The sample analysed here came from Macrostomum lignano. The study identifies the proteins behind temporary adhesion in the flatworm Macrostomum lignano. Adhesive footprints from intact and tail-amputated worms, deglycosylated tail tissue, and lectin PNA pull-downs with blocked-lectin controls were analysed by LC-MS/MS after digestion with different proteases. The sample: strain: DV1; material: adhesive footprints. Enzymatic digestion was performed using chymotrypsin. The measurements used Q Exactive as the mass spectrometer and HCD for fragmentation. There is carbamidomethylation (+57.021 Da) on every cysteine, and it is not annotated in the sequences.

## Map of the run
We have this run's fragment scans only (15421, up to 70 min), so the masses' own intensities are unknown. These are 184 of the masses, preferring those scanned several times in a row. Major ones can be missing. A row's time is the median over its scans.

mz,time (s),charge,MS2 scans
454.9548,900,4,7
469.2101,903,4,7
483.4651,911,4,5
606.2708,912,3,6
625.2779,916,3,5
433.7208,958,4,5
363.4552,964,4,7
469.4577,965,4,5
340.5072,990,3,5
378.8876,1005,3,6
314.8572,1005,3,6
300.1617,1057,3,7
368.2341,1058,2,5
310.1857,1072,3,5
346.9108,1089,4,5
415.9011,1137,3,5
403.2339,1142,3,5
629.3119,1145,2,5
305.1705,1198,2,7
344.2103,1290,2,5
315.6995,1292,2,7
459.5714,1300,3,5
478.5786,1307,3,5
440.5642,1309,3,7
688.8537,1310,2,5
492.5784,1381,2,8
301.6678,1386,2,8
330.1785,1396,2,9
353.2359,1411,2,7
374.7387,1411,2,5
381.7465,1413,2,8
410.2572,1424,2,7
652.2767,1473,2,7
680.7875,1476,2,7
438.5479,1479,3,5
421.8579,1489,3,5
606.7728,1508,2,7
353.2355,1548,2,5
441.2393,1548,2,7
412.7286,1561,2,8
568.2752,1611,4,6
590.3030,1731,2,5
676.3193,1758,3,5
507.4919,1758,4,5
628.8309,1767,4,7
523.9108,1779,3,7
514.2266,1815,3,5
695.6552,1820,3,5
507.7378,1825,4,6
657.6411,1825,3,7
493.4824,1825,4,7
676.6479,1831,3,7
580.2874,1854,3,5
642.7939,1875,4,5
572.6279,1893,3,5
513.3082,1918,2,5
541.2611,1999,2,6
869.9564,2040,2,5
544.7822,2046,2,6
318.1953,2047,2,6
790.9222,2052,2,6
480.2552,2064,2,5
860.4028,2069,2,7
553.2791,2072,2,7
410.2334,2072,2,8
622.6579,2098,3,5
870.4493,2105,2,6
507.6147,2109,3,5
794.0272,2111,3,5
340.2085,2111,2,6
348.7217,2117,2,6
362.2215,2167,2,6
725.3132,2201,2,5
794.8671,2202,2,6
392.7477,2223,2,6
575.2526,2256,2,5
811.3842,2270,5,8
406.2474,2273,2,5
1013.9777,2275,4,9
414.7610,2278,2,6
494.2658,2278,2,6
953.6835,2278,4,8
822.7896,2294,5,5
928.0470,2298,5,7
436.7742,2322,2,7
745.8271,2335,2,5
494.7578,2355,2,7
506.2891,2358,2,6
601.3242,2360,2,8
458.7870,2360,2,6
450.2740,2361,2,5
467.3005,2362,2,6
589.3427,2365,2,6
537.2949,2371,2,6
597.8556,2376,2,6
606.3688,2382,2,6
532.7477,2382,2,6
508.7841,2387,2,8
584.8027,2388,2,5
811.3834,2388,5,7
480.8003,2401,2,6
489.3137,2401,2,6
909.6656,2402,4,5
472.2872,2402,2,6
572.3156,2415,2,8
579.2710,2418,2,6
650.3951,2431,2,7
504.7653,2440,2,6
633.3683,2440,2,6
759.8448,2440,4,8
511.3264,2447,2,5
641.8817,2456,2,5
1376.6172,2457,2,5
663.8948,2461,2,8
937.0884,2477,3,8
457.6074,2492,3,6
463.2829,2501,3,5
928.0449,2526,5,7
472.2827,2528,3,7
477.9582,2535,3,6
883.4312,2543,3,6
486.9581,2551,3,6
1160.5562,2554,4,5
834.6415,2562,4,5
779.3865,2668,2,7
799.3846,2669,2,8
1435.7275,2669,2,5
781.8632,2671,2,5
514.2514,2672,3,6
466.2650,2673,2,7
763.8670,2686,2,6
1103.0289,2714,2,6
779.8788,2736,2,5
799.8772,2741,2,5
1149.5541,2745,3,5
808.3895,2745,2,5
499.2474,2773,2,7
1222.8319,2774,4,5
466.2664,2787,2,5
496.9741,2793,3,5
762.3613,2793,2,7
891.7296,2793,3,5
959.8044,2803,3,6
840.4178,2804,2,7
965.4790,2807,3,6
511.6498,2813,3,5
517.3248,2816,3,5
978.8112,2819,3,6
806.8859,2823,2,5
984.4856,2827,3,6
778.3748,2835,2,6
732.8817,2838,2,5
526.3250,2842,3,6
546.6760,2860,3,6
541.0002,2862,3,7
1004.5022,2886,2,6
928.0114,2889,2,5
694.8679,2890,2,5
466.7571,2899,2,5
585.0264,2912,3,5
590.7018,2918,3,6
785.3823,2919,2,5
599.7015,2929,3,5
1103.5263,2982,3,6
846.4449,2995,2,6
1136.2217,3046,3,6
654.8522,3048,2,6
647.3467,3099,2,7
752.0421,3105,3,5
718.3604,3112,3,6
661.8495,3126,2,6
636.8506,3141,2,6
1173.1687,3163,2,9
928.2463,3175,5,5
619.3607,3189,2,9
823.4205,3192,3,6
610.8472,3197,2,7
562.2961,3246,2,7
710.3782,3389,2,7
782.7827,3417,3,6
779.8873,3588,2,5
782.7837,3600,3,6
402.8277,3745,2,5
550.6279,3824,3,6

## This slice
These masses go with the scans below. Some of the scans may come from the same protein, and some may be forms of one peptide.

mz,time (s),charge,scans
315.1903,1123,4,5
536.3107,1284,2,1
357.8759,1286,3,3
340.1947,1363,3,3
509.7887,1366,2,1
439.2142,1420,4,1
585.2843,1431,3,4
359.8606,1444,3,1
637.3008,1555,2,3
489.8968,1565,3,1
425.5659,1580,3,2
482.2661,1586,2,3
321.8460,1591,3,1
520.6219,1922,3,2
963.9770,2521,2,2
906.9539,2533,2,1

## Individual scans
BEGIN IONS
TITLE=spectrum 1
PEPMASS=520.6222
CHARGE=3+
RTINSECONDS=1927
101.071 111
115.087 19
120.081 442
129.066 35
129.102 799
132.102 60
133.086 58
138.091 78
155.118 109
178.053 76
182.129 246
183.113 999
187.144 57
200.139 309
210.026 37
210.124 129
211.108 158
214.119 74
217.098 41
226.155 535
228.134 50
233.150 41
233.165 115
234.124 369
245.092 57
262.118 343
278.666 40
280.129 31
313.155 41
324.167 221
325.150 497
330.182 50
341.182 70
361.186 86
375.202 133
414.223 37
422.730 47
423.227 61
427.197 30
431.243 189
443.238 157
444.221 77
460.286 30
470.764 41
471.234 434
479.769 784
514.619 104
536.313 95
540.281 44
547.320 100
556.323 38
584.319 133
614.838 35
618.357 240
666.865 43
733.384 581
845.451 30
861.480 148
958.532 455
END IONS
Potential peptides:
#1 QVNFIPKDASRATL: 99%
Protein: Vitellogenin domain-containing protein (A0A1I8JCU4)
Labelled peaks:
ion	m/z
a1	101.071
immonium F	120.081
y1	132.102
a2	200.139
b2-H2O	210.124
b2-NH3	211.108
internal VN	214.119
internal PK	226.155
b2	228.134
y2	233.150
internal NF-CO	234.124
internal NF	262.118
b3-H2O	324.167
b3-NH3	325.150
internal PKD	341.182
internal VNF	361.186
internal NFI	375.202
y8-NH3 2+	422.730
y8 2+	431.243
y4	460.286
y9-H2O 2+	470.764
b4-H2O	471.234
y9 2+	479.769
precursor-H2O 3+	514.619
y10 2+	536.313
y5	547.320
b5-H2O	584.319
y6	618.357
y12 2+	666.865
y7	733.384
y8	861.480
y9	958.532

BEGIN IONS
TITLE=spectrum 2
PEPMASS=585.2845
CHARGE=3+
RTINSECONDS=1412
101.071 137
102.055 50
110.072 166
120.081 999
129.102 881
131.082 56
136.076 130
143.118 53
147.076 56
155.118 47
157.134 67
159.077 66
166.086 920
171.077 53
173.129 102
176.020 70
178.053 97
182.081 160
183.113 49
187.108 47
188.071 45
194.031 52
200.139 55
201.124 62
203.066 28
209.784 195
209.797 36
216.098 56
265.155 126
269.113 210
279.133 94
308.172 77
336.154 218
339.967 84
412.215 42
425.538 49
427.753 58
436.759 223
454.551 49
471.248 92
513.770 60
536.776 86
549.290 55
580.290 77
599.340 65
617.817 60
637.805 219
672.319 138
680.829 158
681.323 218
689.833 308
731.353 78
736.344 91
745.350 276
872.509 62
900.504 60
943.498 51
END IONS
Potential peptides:
#1 SAKKVEYHESDSQVF: 99%
Protein: Vitellogenin domain-containing protein (A0A1I8JCU4)
Labelled peaks:
ion	m/z
immonium Q	101.071
immonium E	102.055
immonium H	110.072
immonium F	120.081
a2	131.082
immonium Y	136.076
b2	159.077
y1	166.086
internal AK	200.139
internal SD	203.066
internal SQ	216.098
y2	265.155
b9 2+	536.776
b10 2+	580.290
b11 2+	637.805
b12-H2O 2+	672.319
b12 2+	681.323
b13-H2O 2+	736.344
b13 2+	745.350
b8	943.498

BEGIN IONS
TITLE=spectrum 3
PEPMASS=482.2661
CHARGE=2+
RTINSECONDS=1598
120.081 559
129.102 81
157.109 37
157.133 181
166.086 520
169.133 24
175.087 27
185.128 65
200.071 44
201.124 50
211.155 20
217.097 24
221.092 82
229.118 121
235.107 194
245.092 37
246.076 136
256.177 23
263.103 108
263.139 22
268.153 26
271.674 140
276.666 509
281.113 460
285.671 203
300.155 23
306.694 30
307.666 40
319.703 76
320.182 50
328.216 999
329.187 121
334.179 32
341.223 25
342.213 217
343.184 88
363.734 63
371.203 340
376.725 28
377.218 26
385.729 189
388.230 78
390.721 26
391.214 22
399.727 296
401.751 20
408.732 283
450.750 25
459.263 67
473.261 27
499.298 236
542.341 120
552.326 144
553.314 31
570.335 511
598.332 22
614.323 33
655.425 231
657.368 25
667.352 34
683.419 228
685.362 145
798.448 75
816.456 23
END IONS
Potential peptides:
#1 RVDKAIDF: 99%
Protein: Vitellogenin domain-containing protein (A0A1I8JCU4)
Labelled peaks:
ion	m/z
immonium F	120.081
internal AI-CO	157.133
y1	166.086
internal AI	185.128
internal ID-CO	201.124
internal ID	229.118
b2	256.177
y2-H2O	263.103
b5-H2O 2+	276.666
y2	281.113
b5 2+	285.671
internal AID	300.155
b6 2+	342.213
b3	371.203
b7-H2O 2+	390.721
b7-NH3 2+	391.214
b7 2+	399.727
precursor-H2O 2+	473.261
b4	499.298
a5	542.341
b5-H2O	552.326
b5-NH3	553.314
b5	570.335
a6	655.425
b6	683.419
b7	798.448

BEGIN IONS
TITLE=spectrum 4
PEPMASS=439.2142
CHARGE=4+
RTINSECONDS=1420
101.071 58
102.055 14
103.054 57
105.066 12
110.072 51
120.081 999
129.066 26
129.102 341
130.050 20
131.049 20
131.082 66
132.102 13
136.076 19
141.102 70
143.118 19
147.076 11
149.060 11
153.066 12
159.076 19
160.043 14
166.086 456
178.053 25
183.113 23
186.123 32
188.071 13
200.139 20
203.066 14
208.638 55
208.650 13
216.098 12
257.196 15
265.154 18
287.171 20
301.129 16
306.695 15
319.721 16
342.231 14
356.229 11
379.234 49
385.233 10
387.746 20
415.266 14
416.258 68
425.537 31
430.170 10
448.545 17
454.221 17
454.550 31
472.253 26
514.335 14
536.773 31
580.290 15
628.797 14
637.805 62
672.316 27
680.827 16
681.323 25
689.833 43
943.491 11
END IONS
Same neutral mass as scan 2, at another charge and at about the same time. Shared peaks include scan 2's b2, b8, b9 2+, b10 2+, b11 2+, b12 2+, y1 and y2.
Potential peptides:
#1 SAKKVEYHESDSQVF: 99%
Protein: Vitellogenin domain-containing protein (A0A1I8JCU4)
Labelled peaks:
ion	m/z
immonium Q	101.071
immonium E	102.055
immonium H	110.072
immonium F	120.081
a2	131.082
immonium Y	136.076
b2	159.076
y1	166.086
internal AK	200.139
internal SD	203.066
internal SQ	216.098
internal KK	257.196
y2	265.154
b3	287.171
internal YH	301.129
b4	415.266
b11 3+	425.537
internal EYH	430.170
b12 3+	454.550
b8 2+	472.253
b5	514.335
b9 2+	536.773
b10 2+	580.290
b11-H2O 2+	628.797
b11 2+	637.805
b12-H2O 2+	672.316
b12 2+	681.323
b8	943.491

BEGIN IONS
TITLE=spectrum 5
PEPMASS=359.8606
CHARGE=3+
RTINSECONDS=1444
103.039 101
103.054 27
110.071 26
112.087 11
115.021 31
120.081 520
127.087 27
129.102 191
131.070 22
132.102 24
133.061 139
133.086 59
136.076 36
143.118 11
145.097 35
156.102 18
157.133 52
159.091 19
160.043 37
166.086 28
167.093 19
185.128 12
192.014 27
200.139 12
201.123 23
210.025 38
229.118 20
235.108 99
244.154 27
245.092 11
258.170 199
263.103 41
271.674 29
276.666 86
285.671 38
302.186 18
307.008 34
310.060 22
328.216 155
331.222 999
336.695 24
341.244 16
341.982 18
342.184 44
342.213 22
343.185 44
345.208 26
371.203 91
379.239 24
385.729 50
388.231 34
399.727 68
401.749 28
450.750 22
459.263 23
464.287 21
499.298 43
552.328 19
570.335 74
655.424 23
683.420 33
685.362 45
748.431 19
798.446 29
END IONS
Compared with scan 3, this peptide measures about 114.04 Da heavier. Recurring here: scan 3's b3, b4, b5, b5 2+, b6, b6 2+, b7 and b7 2+.
Potential peptides:
#1 RVDKAIDFN: 99%
Protein: Vitellogenin domain-containing protein (A0A1I8JCU4)
Labelled peaks:
ion	m/z
immonium R-NH3	112.087
b2-NH3 2+	120.081
y1	133.061
y2-NH3	263.103
b5-H2O 2+	276.666
b5 2+	285.671
b6 2+	342.213
b3	371.203
b7 2+	399.727
b4	499.298
b5-H2O	552.328
b5	570.335
a6	655.424
b6	683.420
b7	798.446

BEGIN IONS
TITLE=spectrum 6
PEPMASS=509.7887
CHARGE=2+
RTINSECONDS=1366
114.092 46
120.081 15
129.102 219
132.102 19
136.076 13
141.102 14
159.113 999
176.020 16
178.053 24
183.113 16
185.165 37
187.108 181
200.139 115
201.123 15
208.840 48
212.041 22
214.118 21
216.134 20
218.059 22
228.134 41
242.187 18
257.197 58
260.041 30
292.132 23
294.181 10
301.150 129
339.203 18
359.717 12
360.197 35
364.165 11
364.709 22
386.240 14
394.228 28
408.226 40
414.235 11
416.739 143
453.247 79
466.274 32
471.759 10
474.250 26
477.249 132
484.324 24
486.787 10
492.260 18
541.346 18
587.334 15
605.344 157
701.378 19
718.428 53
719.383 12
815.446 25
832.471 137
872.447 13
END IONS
Potential peptides:
#1 SVNIKKGCL: 99%
Protein: Vitellogenin domain-containing protein (A0A1I8JCU4)
Labelled peaks:
ion	m/z
y1-H2O	114.092
y1	132.102
a2	159.113
b2	187.108
internal NI-CO	200.139
internal VN	214.118
internal GC	218.059
internal NI	228.134
internal IK	242.187
internal KK	257.197
y2	292.132
b3	301.150
y6 2+	359.717
a4	386.240
y7-NH3 2+	408.226
b4	414.235
y7 2+	416.739
y8 2+	466.274
internal KKGC	474.250
y4	477.249
internal NIKK	484.324
y5	605.344
y6	718.428
y7-NH3	815.446
y7	832.471

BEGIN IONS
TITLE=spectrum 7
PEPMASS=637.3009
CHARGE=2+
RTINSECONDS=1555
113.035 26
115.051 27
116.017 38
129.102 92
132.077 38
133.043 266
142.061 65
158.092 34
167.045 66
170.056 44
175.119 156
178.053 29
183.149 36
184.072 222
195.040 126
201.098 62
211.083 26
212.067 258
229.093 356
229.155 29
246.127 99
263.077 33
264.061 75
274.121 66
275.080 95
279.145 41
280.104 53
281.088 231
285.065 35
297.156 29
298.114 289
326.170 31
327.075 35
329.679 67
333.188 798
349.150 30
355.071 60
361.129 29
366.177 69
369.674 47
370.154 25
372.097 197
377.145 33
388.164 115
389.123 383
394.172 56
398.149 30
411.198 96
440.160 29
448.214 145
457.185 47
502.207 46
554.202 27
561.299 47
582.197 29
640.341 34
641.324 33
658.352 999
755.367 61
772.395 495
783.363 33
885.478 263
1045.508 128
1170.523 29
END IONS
Potential peptides:
#1 NNCLNPIDGTR: 99%
Protein: Vitellogenin domain-containing protein (A0A1I8JCU4)
Labelled peaks:
ion	m/z
immonium C(cam)	133.043
y1-NH3	158.092
y1	175.119
a2	201.098
b2-H2O	211.083
b2-NH3	212.067
b2	229.093
internal CL-CO	246.127
internal CL	274.121
internal NC	275.080
internal PID	326.170
y6 2+	329.679
y3	333.188
a3	361.129
b3-NH3	372.097
internal NCL	388.164
b3	389.123
y4	448.214
b4	502.207
y5	561.299
y6-H2O	640.341
y6-NH3	641.324
y6	658.352
y7-NH3	755.367
y7	772.395
y8	885.478
y9	1045.508

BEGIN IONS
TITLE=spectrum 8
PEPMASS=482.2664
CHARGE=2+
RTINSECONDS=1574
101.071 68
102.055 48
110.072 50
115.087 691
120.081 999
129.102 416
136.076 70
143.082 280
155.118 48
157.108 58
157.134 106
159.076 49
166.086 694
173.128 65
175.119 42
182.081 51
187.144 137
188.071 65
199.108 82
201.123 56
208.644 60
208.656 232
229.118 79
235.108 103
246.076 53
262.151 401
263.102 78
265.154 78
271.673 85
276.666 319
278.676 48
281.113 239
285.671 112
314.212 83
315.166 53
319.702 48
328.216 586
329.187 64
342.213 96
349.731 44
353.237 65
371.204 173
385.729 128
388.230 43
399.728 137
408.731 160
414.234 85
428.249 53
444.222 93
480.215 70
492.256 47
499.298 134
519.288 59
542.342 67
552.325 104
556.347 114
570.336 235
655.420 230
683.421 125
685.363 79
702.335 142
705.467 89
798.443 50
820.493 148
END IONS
Same precursor as scan 3 and at about the same time. Shared peaks include that scan's b5, b5 2+, b6, b6 2+, b7, b7 2+, y1 and y2.
Potential peptides:
#1 RVDKAIDF: 95%
Protein: Vitellogenin domain-containing protein (A0A1I8JCU4)
Labelled peaks:
ion	m/z
immonium F	120.081
y1	166.086
y2-H2O	263.102
b5-H2O 2+	276.666
y2	281.113
b5 2+	285.671
internal DKA	315.166
b6 2+	342.213
b3	371.204
b7 2+	399.728
internal VDKA	414.234
internal DKAI	428.249
b4	499.298
a5	542.342
b5-H2O	552.325
b5	570.336
b6	683.421
b7	798.443

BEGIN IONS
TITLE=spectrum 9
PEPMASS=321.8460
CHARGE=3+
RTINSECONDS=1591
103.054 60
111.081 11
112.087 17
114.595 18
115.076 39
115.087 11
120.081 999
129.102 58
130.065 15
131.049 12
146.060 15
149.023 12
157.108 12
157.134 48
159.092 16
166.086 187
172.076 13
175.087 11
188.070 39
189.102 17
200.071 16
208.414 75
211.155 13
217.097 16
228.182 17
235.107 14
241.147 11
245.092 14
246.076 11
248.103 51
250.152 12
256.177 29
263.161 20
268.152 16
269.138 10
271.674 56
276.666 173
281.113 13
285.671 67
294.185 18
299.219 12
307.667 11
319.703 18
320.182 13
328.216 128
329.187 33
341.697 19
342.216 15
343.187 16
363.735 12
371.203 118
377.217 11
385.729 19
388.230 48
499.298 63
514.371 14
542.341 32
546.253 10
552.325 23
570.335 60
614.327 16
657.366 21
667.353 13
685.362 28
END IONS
The same neutral mass as scan 3, in a different charge state and at about the same time. The peaks in common include scan 3's b2, b3, b4, b5, b5 2+, b6 2+, y1 and y2.
Potential peptides:
#1 RVDKAIDF: 99%
Protein: Vitellogenin domain-containing protein (A0A1I8JCU4)
Labelled peaks:
ion	m/z
immonium R-NH3	112.087
b2-NH3 2+	120.081
y1	166.086
a2	228.182
b4-H2O 2+	241.147
b4 2+	250.152
b2	256.177
b5-H2O 2+	276.666
y2	281.113
b5 2+	285.671
b6 2+	342.216
b3	371.203
b4	499.298
a5	542.341
b5-H2O	552.325
b5	570.335

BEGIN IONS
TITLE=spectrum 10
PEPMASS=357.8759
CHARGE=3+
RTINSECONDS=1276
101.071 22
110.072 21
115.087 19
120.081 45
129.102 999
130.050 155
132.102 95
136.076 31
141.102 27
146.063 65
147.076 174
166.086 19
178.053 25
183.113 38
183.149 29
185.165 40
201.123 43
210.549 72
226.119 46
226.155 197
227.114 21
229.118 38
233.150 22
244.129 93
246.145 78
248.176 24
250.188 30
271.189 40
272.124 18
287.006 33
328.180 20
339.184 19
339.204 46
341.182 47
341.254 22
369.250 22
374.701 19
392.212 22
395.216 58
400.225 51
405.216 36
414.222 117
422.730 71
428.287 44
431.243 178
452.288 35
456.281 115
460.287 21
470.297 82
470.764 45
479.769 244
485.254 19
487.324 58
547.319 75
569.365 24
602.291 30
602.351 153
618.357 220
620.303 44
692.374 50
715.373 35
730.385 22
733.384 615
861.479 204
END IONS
Compared with scan 1, the neutral mass is about 488.24 Da lighter. Recurring here: scan 1's y2, y4, y5, y6, y7, y8, y8 2+ and y9 2+.
Potential peptides:
#1 IPKDASRATL: 99%
Protein: Vitellogenin domain-containing protein (A0A1I8JCU4)
Labelled peaks:
ion	m/z
y1	132.102
a2	183.149
y2	233.150
internal PKD	341.182
y8-NH3 2+	422.730
y8 2+	431.243
y4	460.287
b9 2+	470.764
y9 2+	479.769
y5	547.319
y6	618.357
y7-H2O	715.373
y7	733.384
y8	861.479

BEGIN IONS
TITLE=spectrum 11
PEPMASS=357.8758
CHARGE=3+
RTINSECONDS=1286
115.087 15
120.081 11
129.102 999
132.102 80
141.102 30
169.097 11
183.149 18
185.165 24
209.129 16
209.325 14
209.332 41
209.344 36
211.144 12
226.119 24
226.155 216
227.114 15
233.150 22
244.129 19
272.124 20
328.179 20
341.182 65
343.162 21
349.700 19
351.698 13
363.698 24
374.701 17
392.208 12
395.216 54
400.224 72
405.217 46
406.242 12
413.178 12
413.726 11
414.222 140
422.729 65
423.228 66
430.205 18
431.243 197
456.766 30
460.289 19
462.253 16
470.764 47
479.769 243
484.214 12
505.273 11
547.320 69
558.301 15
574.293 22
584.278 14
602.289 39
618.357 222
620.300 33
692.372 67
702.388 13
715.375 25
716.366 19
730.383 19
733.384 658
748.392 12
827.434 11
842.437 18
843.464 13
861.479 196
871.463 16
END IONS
The same precursor as scan 10 and at about the same time. Shared peaks include scan 10's y2, y4, y5, y6, y7, y8, y8 2+ and y9 2+.
Potential peptides:
#1 IPKDASRATL: 99%
Protein: Vitellogenin domain-containing protein (A0A1I8JCU4)
Labelled peaks:
ion	m/z
y1	132.102
a2	183.149
b2	211.144
internal PK	226.155
y2	233.150
internal KD	244.129
internal PKD	341.182
y8-NH3 2+	422.729
y8-NH3 2+ isotope	423.228
internal DASR	430.205
y8 2+	431.243
y4	460.289
b9-NH3 2+	462.253
b9 2+	470.764
y9 2+	479.769
y5	547.320
y6	618.357
y7-H2O	715.375
y7	733.384
y8-H2O	843.464
y8	861.479

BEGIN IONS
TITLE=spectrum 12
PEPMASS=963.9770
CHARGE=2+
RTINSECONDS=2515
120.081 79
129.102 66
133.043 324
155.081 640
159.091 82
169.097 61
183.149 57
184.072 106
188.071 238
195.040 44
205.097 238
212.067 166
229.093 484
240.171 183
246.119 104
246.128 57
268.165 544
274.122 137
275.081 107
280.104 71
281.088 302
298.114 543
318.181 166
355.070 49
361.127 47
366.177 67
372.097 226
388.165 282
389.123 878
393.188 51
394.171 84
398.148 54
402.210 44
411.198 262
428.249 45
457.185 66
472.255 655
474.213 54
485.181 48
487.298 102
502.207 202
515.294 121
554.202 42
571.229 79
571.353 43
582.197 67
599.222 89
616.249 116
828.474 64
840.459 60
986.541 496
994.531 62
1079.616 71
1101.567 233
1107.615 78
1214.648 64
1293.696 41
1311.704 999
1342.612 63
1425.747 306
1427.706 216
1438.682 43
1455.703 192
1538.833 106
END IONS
Compared with scan 7, this peptide measures about 653.35 Da heavier. Shared peaks include that scan's b2, b3 and b4. Moved by the same mass: that scan's y1 to 828.474 (y7 here), y3 to 986.541 (y9 here), y4 to 1101.567 (y10 here), y5 to 1214.648 (y11 here), y6 to 1311.704 (y12 here).
Potential peptides:
#1 NNCLNPIDGTRSLPGIW: 99%
Protein: Vitellogenin domain-containing protein (A0A1I8JCU4)
Labelled peaks:
ion	m/z
immonium C(cam)	133.043
internal PG	155.081
immonium W	159.091
y1	205.097
b2-NH3	212.067
b2	229.093
internal CL-CO	246.128
internal LPG	268.165
internal CL	274.122
internal NC	275.081
y2	318.181
a3	361.127
b3-NH3	372.097
internal NCL	388.165
b3	389.123
internal GTRS	402.210
y4	472.255
a4	474.213
b4-NH3	485.181
b4	502.207
b5-NH3	599.222
b5	616.249
y7	828.474
y9	986.541
y10	1101.567
y11	1214.648
y12-H2O	1293.696
y12	1311.704
b12	1342.612
y13	1425.747
a13	1427.706
b13-NH3	1438.682
b13	1455.703
y14	1538.833

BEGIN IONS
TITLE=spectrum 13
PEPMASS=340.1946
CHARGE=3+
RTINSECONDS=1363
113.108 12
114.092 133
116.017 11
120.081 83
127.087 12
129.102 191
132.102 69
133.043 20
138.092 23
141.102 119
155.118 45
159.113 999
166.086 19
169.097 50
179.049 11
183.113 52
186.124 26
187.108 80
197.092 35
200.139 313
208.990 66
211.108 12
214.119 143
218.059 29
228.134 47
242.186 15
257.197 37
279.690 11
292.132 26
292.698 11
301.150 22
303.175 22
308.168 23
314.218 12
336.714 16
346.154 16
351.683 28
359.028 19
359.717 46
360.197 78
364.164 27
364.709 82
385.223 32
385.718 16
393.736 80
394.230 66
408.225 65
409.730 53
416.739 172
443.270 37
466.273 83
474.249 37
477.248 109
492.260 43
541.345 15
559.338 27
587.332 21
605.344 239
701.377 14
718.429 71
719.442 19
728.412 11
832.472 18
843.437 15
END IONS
The same neutral mass as scan 6, in a different charge state and at about the same time. The peaks in common include scan 6's y2, y4, y5, y6, y6 2+, y7, y7 2+ and y8 2+.
Potential peptides:
#1 SVNIKKGCL: 99%
Protein: Vitellogenin domain-containing protein (A0A1I8JCU4)
Labelled peaks:
ion	m/z
y1-H2O	114.092
y1	132.102
immonium C(cam)	133.043
a2	159.113
b2-H2O	169.097
internal KG	186.124
b2	187.108
internal NI-CO	200.139
internal VN	214.119
internal GC	218.059
internal NI	228.134
internal IK	242.186
internal KK	257.197
y2	292.132
b3	301.150
y5 2+	303.175
internal KKG	314.218
internal KGC	346.154
y6 2+	359.717
y7-NH3 2+	408.225
y7 2+	416.739
y8 2+	466.273
internal KKGC	474.249
y4	477.248
y5	605.344
y6	718.429
y7	832.472

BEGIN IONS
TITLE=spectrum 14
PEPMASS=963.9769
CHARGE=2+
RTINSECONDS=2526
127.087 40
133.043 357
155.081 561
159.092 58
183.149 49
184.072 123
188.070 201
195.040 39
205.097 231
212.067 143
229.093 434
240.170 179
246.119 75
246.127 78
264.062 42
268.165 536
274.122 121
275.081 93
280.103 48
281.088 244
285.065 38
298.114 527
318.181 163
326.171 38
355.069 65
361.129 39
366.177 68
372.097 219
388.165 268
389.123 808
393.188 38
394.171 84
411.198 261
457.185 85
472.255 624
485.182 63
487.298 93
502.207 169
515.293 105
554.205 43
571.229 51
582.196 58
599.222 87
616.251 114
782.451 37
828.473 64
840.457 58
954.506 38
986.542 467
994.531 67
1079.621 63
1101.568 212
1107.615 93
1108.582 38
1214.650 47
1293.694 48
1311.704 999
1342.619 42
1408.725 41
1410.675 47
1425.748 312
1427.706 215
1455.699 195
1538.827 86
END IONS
The same precursor as scan 12 and at about the same time. Shared peaks include scan 12's y4, y7, y9, y10, y11, y12, y13 and y14.
Potential peptides:
#1 NNCLNPIDGTRSLPGIW: 99%
Protein: Vitellogenin domain-containing protein (A0A1I8JCU4)
Labelled peaks:
ion	m/z
internal PG-CO	127.087
immonium C(cam)	133.043
internal PG	155.081
immonium W	159.092
y1	205.097
b2-NH3	212.067
b2	229.093
internal CL-CO	246.127
internal LPG	268.165
internal CL	274.122
internal NC	275.081
y2	318.181
internal PID	326.171
a3	361.129
b3-NH3	372.097
internal NCL	388.165
b3	389.123
y4	472.255
b4-NH3	485.182
b4	502.207
b5-NH3	599.222
b5	616.251
y7	828.473
y9	986.542
y10	1101.568
y11	1214.650
y12-H2O	1293.694
y12	1311.704
b12	1342.619
y13-NH3	1408.725
y13	1425.748
a13	1427.706
b13	1455.699
y14	1538.827

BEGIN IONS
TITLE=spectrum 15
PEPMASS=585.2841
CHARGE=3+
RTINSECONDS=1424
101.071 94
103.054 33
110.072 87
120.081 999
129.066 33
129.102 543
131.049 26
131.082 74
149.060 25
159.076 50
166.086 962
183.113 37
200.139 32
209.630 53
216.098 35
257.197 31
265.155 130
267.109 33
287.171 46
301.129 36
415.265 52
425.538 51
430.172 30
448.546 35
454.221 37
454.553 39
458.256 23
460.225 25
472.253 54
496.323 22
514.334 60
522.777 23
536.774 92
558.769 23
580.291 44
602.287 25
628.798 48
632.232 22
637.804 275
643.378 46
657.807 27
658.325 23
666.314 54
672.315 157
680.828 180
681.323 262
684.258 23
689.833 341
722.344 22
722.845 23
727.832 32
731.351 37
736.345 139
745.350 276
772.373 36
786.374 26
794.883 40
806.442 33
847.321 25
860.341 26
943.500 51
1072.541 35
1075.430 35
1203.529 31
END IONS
The same precursor as scan 2 and at about the same time. Recurring here: scan 2's b8, b9 2+, b10 2+, b11 2+, b12 2+, b13 2+, y1 and y2.
Potential peptides:
#1 SAKKVEYHESDSQVF: 99%
Protein: Vitellogenin domain-containing protein (A0A1I8JCU4)
Labelled peaks:
ion	m/z
immonium Q	101.071
immonium H	110.072
immonium F	120.081
a2	131.082
b2	159.076
y1	166.086
internal AK	200.139
internal SQ	216.098
internal KK	257.197
y2	265.155
internal HE	267.109
b3	287.171
internal YH	301.129
b4	415.265
internal EYH	430.172
b8 2+	472.253
b5-H2O	496.323
b5	514.334
b9 2+	536.774
b10 2+	580.291
b11-H2O 2+	628.798
b11 2+	637.804
b6	643.378
b12-H2O 2+	672.315
b12 2+	681.323
b13-H2O 2+	736.345
b13 2+	745.350
b14-NH3 2+	786.374
b14 2+	794.883
b7	806.442
b8	943.500
b9	1072.541

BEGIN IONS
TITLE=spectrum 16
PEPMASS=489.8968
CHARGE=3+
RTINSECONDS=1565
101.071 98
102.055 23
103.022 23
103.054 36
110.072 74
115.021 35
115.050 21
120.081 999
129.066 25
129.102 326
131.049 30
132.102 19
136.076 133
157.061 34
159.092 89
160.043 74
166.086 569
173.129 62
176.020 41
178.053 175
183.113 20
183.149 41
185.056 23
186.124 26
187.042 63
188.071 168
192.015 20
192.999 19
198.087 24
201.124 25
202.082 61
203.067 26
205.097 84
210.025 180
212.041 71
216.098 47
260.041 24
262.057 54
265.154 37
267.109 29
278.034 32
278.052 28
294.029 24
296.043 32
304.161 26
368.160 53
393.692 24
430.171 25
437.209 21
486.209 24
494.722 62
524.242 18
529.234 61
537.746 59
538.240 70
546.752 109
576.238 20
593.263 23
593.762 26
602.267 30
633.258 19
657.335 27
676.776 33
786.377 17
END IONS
Against scan 4, the neutral mass is about 286.16 Da lighter. Shared peaks include scan 4's y1 and y2. Shifted by that mass, divided by the ion's charge: that scan's b8 to 657.335 (b5 here), b9 2+ to 393.692 (b6 2+ here), b10 2+ to 437.209 (b7 2+ here), b11 2+ to 494.722 (b8 2+ here), b12 2+ to 538.240 (b9 2+ here).
Potential peptides:
#1 KVEYHESDSQVF: 99%
Protein: Vitellogenin domain-containing protein (A0A1I8JCU4)
Labelled peaks:
ion	m/z
immonium Q	101.071
immonium E	102.055
immonium H	110.072
immonium F	120.081
immonium Y	136.076
y1	166.086
internal SD-H2O	185.056
internal SQ-H2O	198.087
internal SD	203.067
internal SQ	216.098
y2	265.154
internal HE	267.109
b6 2+	393.692
internal EYH	430.171
b7 2+	437.209
b8-NH3 2+	486.209
b8 2+	494.722
b9-H2O 2+	529.234
b9 2+	538.240
b10-H2O 2+	593.263
b10-H2O 2+ isotope	593.762
b10 2+	602.267
b5	657.335
b6	786.377

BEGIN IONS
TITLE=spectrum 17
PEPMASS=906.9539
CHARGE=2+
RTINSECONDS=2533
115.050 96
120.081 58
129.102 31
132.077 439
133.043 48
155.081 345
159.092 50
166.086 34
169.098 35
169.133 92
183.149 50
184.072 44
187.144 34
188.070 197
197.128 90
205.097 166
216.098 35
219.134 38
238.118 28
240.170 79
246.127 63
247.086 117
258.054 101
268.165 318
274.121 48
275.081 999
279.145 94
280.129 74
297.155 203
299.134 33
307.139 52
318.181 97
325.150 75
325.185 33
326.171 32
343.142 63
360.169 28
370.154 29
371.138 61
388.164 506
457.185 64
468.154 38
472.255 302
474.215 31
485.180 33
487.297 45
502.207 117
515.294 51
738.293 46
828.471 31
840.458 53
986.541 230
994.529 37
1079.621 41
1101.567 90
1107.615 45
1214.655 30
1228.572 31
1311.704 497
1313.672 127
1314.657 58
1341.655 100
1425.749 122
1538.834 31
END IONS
Compared with scan 14, this peptide measures about 114.05 Da lighter. Recurring here: scan 14's y4, y7, y9, y10, y11, y12, y13 and y14. Shifted by that mass: scan 14's b3 to 275.081 (b2 here), b4 to 388.164 (b3 here), b5 to 502.207 (b4 here), b12 to 1228.572 (b11 here), b13 to 1341.655 (b12 here).
Potential peptides:
#1 NCLNPIDGTRSLPGIW: 99%
Protein: Vitellogenin domain-containing protein (A0A1I8JCU4)
Labelled peaks:
ion	m/z
immonium C(cam)	133.043
internal PG	155.081
immonium W	159.092
y1	205.097
internal CL-CO	246.127
a2	247.086
b2-NH3	258.054
internal LPG	268.165
internal CL	274.121
b2	275.081
y2	318.181
internal LNP	325.185
internal PID	326.171
a3	360.169
b3-H2O	370.154
b3-NH3	371.138
b3	388.164
y4	472.255
a4	474.215
b4-NH3	485.180
b4	502.207
y7	828.471
y9	986.541
y10	1101.567
y11	1214.655
b11	1228.572
y12	1311.704
b12	1341.655
y13	1425.749
y14	1538.834

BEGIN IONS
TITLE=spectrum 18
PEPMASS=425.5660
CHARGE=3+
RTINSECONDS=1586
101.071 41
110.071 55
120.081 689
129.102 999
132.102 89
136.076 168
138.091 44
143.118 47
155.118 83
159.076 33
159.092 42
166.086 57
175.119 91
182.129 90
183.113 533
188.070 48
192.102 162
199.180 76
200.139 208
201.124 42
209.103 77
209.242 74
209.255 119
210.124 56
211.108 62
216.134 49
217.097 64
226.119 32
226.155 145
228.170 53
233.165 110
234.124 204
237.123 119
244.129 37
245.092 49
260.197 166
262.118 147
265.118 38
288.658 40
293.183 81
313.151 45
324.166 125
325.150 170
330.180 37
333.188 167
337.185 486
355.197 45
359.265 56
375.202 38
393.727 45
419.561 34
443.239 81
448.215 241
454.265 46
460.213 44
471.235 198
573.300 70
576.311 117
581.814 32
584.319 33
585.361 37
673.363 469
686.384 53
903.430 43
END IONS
Compared with scan 1, the neutral mass is about 285.17 Da lighter. Moved by the same mass, divided by the ion's charge: scan 1's y4 to 175.119 (y1 here), y6 to 333.188 (y3 here), y7 to 448.215 (y4 here), y8 to 576.311 (y5 here), y8 2+ to 288.658 (y5 2+ here).
Potential peptides:
#1 QVNFIPKDASR: 99%
Protein: Vitellogenin domain-containing protein (A0A1I8JCU4)
Labelled peaks:
ion	m/z
a1	101.071
immonium F	120.081
internal AS	159.076
y1	175.119
a2	200.139
b2-H2O	210.124
b2-NH3	211.108
internal KD-CO	216.134
internal PK	226.155
internal NF-CO	234.124
internal KD	244.129
internal NF	262.118
y5 2+	288.658
b3-H2O	324.166
b3-NH3	325.150
y3	333.188
y6 2+	337.185
internal NFI	375.202
y7 2+	393.727
precursor-H2O 3+	419.561
y4	448.215
internal IPKD	454.265
b4-H2O	471.235
y5	576.311
b5-H2O	584.319
y6	673.363

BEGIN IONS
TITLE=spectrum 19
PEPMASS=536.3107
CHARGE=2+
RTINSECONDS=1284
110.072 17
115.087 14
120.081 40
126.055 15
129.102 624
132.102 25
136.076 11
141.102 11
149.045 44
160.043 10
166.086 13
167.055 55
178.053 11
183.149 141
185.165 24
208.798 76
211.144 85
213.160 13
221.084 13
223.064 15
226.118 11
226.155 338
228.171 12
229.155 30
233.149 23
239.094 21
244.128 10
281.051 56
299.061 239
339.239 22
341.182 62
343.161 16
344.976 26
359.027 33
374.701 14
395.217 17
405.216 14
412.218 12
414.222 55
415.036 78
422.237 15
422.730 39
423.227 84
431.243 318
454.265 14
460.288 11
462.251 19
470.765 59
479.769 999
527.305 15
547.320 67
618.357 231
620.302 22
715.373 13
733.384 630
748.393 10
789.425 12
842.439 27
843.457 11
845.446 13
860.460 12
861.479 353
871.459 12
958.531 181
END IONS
The same neutral mass as scan 10, at another charge and at about the same time. Recurring here: that scan's y2, y4, y5, y6, y7, y8, y8 2+ and y9 2+.
Potential peptides:
#1 IPKDASRATL: 99%
Protein: Vitellogenin domain-containing protein (A0A1I8JCU4)
Labelled peaks:
ion	m/z
y1	132.102
a2	183.149
b2	211.144
internal PK	226.155
y2	233.149
internal KD	244.128
b3	339.239
internal PKD	341.182
internal PKDA	412.218
y8-H2O 2+	422.237
y8-NH3 2+	422.730
y8 2+	431.243
b4	454.265
y4	460.288
b9-NH3 2+	462.251
b9 2+	470.765
y9 2+	479.769
precursor-H2O 2+	527.305
y5	547.320
y6	618.357
y7-H2O	715.373
y7	733.384
y8	861.479
y9	958.531

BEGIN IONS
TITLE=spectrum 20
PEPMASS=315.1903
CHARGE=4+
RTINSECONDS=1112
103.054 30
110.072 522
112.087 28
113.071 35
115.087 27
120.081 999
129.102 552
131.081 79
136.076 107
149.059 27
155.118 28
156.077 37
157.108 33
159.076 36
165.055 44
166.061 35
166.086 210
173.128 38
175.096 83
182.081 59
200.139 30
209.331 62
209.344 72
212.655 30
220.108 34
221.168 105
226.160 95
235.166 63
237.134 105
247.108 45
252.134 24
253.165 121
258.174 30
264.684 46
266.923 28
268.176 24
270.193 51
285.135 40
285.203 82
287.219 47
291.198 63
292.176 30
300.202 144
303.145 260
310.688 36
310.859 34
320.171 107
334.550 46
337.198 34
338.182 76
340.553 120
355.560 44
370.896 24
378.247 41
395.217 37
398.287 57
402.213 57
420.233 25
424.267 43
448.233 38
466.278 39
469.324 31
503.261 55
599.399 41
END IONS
Potential peptides:
#1 IRKASAKTVHF: 99%
Protein: Vitellogenin domain-containing protein (A0A1I8JCU4)
Labelled peaks:
ion	m/z
immonium H	110.072
immonium R-NH3	112.087
immonium F	120.081
internal AS-CO	131.081
internal AS	159.076
y1	166.086
internal KA	200.139
b4-H2O 2+	226.160
b4 2+	235.166
internal VH	237.134
y4 2+	252.134
b2-NH3	253.165
b2	270.193
y2-H2O	285.135
internal RK	285.203
y2	303.145
precursor-H2O 4+	310.688
internal TVH-H2O	320.171
internal TVH	338.182
b7 2+	378.247
y7 2+	395.217
b3	398.287
y3	402.213
internal KTVH	466.278
b4	469.324
y4	503.261

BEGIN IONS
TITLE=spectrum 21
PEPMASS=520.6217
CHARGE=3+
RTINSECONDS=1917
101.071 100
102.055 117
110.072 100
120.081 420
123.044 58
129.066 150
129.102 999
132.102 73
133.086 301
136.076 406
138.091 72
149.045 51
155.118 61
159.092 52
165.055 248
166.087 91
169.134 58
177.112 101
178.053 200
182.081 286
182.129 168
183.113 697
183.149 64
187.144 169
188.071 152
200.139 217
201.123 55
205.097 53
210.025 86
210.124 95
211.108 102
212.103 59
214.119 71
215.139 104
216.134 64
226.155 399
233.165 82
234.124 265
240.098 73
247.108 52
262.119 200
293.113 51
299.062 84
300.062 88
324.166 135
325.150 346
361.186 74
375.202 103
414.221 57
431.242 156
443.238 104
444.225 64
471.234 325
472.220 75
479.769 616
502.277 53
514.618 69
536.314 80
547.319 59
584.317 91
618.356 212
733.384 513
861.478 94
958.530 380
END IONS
The same precursor as scan 1 and at about the same time. Recurring here: scan 1's y5, y6, y7, y8, y8 2+, y9, y9 2+ and y10 2+.
Potential peptides:
#1 QVNFIPKDASRATL: 99%
Protein: Vitellogenin domain-containing protein (A0A1I8JCU4)
Labelled peaks:
ion	m/z
a1	101.071
immonium F	120.081
y1	132.102
a2	200.139
b2-H2O	210.124
b2-NH3	211.108
y2-H2O	215.139
b3-H2O	324.166
b3-NH3	325.150
internal VNF	361.186
internal NFI	375.202
y8 2+	431.242
b4-H2O	471.234
b4-NH3	472.220
y9 2+	479.769
precursor-H2O 3+	514.618
y10 2+	536.314
y5	547.319
b5-H2O	584.317
y6	618.356
y7	733.384
y8	861.478
y9	958.530

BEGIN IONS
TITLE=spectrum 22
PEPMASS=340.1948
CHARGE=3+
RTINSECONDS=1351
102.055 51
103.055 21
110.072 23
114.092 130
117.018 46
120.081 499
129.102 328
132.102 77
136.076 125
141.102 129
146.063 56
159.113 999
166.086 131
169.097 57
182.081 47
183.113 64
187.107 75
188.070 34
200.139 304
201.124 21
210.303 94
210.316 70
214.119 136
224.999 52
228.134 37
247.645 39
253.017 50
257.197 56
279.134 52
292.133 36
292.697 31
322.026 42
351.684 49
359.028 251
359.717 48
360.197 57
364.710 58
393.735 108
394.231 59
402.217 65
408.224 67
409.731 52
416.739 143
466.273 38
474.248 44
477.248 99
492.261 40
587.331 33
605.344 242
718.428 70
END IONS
Same neutral mass as scan 6, at another charge and at about the same time. Shared peaks include that scan's y1, y2, y4, y5, y6, y6 2+, y7 2+ and y8 2+.
Potential peptides:
#1 SVNIKKGCL: 99%
Protein: Vitellogenin domain-containing protein (A0A1I8JCU4)
Labelled peaks:
ion	m/z
y1-H2O	114.092
y1	132.102
a2	159.113
b2-H2O	169.097
b2	187.107
y2	292.133
y6 2+	359.717
y7-NH3 2+	408.224
y7 2+	416.739
y8 2+	466.273
internal KKGC	474.248
y4	477.248
y5	605.344
y6	718.428

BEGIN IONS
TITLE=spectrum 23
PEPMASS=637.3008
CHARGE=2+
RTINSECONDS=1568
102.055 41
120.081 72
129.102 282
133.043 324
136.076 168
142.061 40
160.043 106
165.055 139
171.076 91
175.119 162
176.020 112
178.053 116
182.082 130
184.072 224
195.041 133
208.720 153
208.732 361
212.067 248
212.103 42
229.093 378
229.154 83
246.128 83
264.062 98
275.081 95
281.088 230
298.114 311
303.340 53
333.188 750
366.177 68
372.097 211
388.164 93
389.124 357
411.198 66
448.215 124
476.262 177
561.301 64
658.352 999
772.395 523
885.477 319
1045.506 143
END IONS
Same precursor as scan 7 and at about the same time. Shared peaks include that scan's y1, y3, y4, y5, y6, y7, y8 and y9.
Potential peptides:
#1 NNCLNPIDGTR: 99%
Protein: Vitellogenin domain-containing protein (A0A1I8JCU4)
Labelled peaks:
ion	m/z
immonium C(cam)	133.043
y1	175.119
b2-NH3	212.067
internal NP	212.103
b2	229.093
internal NC	275.081
y3	333.188
b3-NH3	372.097
internal NCL	388.164
b3	389.124
y4	448.215
y5	561.301
y6	658.352
y7	772.395
y8	885.477
y9	1045.506

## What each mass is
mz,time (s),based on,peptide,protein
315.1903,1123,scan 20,IRKASAKTVHF,Vitellogenin domain-containing protein (A0A1I8JCU4)
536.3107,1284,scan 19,IPKDASRATL,Vitellogenin domain-containing protein (A0A1I8JCU4)
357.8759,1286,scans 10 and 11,IPKDASRATL,Vitellogenin domain-containing protein (A0A1I8JCU4)
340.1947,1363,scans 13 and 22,SVNIKKGCL,Vitellogenin domain-containing protein (A0A1I8JCU4)
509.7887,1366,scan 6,SVNIKKGCL,Vitellogenin domain-containing protein (A0A1I8JCU4)
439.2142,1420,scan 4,SAKKVEYHESDSQVF,Vitellogenin domain-containing protein (A0A1I8JCU4)
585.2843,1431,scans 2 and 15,SAKKVEYHESDSQVF,Vitellogenin domain-containing protein (A0A1I8JCU4)
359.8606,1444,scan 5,RVDKAIDFN,Vitellogenin domain-containing protein (A0A1I8JCU4)
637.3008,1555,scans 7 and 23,NNCLNPIDGTR,Vitellogenin domain-containing protein (A0A1I8JCU4)
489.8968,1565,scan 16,KVEYHESDSQVF,Vitellogenin domain-containing protein (A0A1I8JCU4)
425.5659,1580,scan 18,QVNFIPKDASR,Vitellogenin domain-containing protein (A0A1I8JCU4)
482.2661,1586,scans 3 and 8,RVDKAIDF,Vitellogenin domain-containing protein (A0A1I8JCU4)
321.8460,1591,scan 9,RVDKAIDF,Vitellogenin domain-containing protein (A0A1I8JCU4)
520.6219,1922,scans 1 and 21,QVNFIPKDASRATL,Vitellogenin domain-containing protein (A0A1I8JCU4)
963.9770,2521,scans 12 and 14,NNCLNPIDGTRSLPGIW,Vitellogenin domain-containing protein (A0A1I8JCU4)
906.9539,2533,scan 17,NCLNPIDGTRSLPGIW,Vitellogenin domain-containing protein (A0A1I8JCU4)

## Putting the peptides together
- Scans 1, 2, 3, 4, 5, 6, 7, 8, 9, 10, 11, 12, 13, 14, 15, 16, 17, 18, 19, 20, 21, 22 and 23: 12 peptides of Vitellogenin domain-containing protein (A0A1I8JCU4). These scans cover residues 149-157, 161-174, 197-236 and 276-286 of its 2081 residues.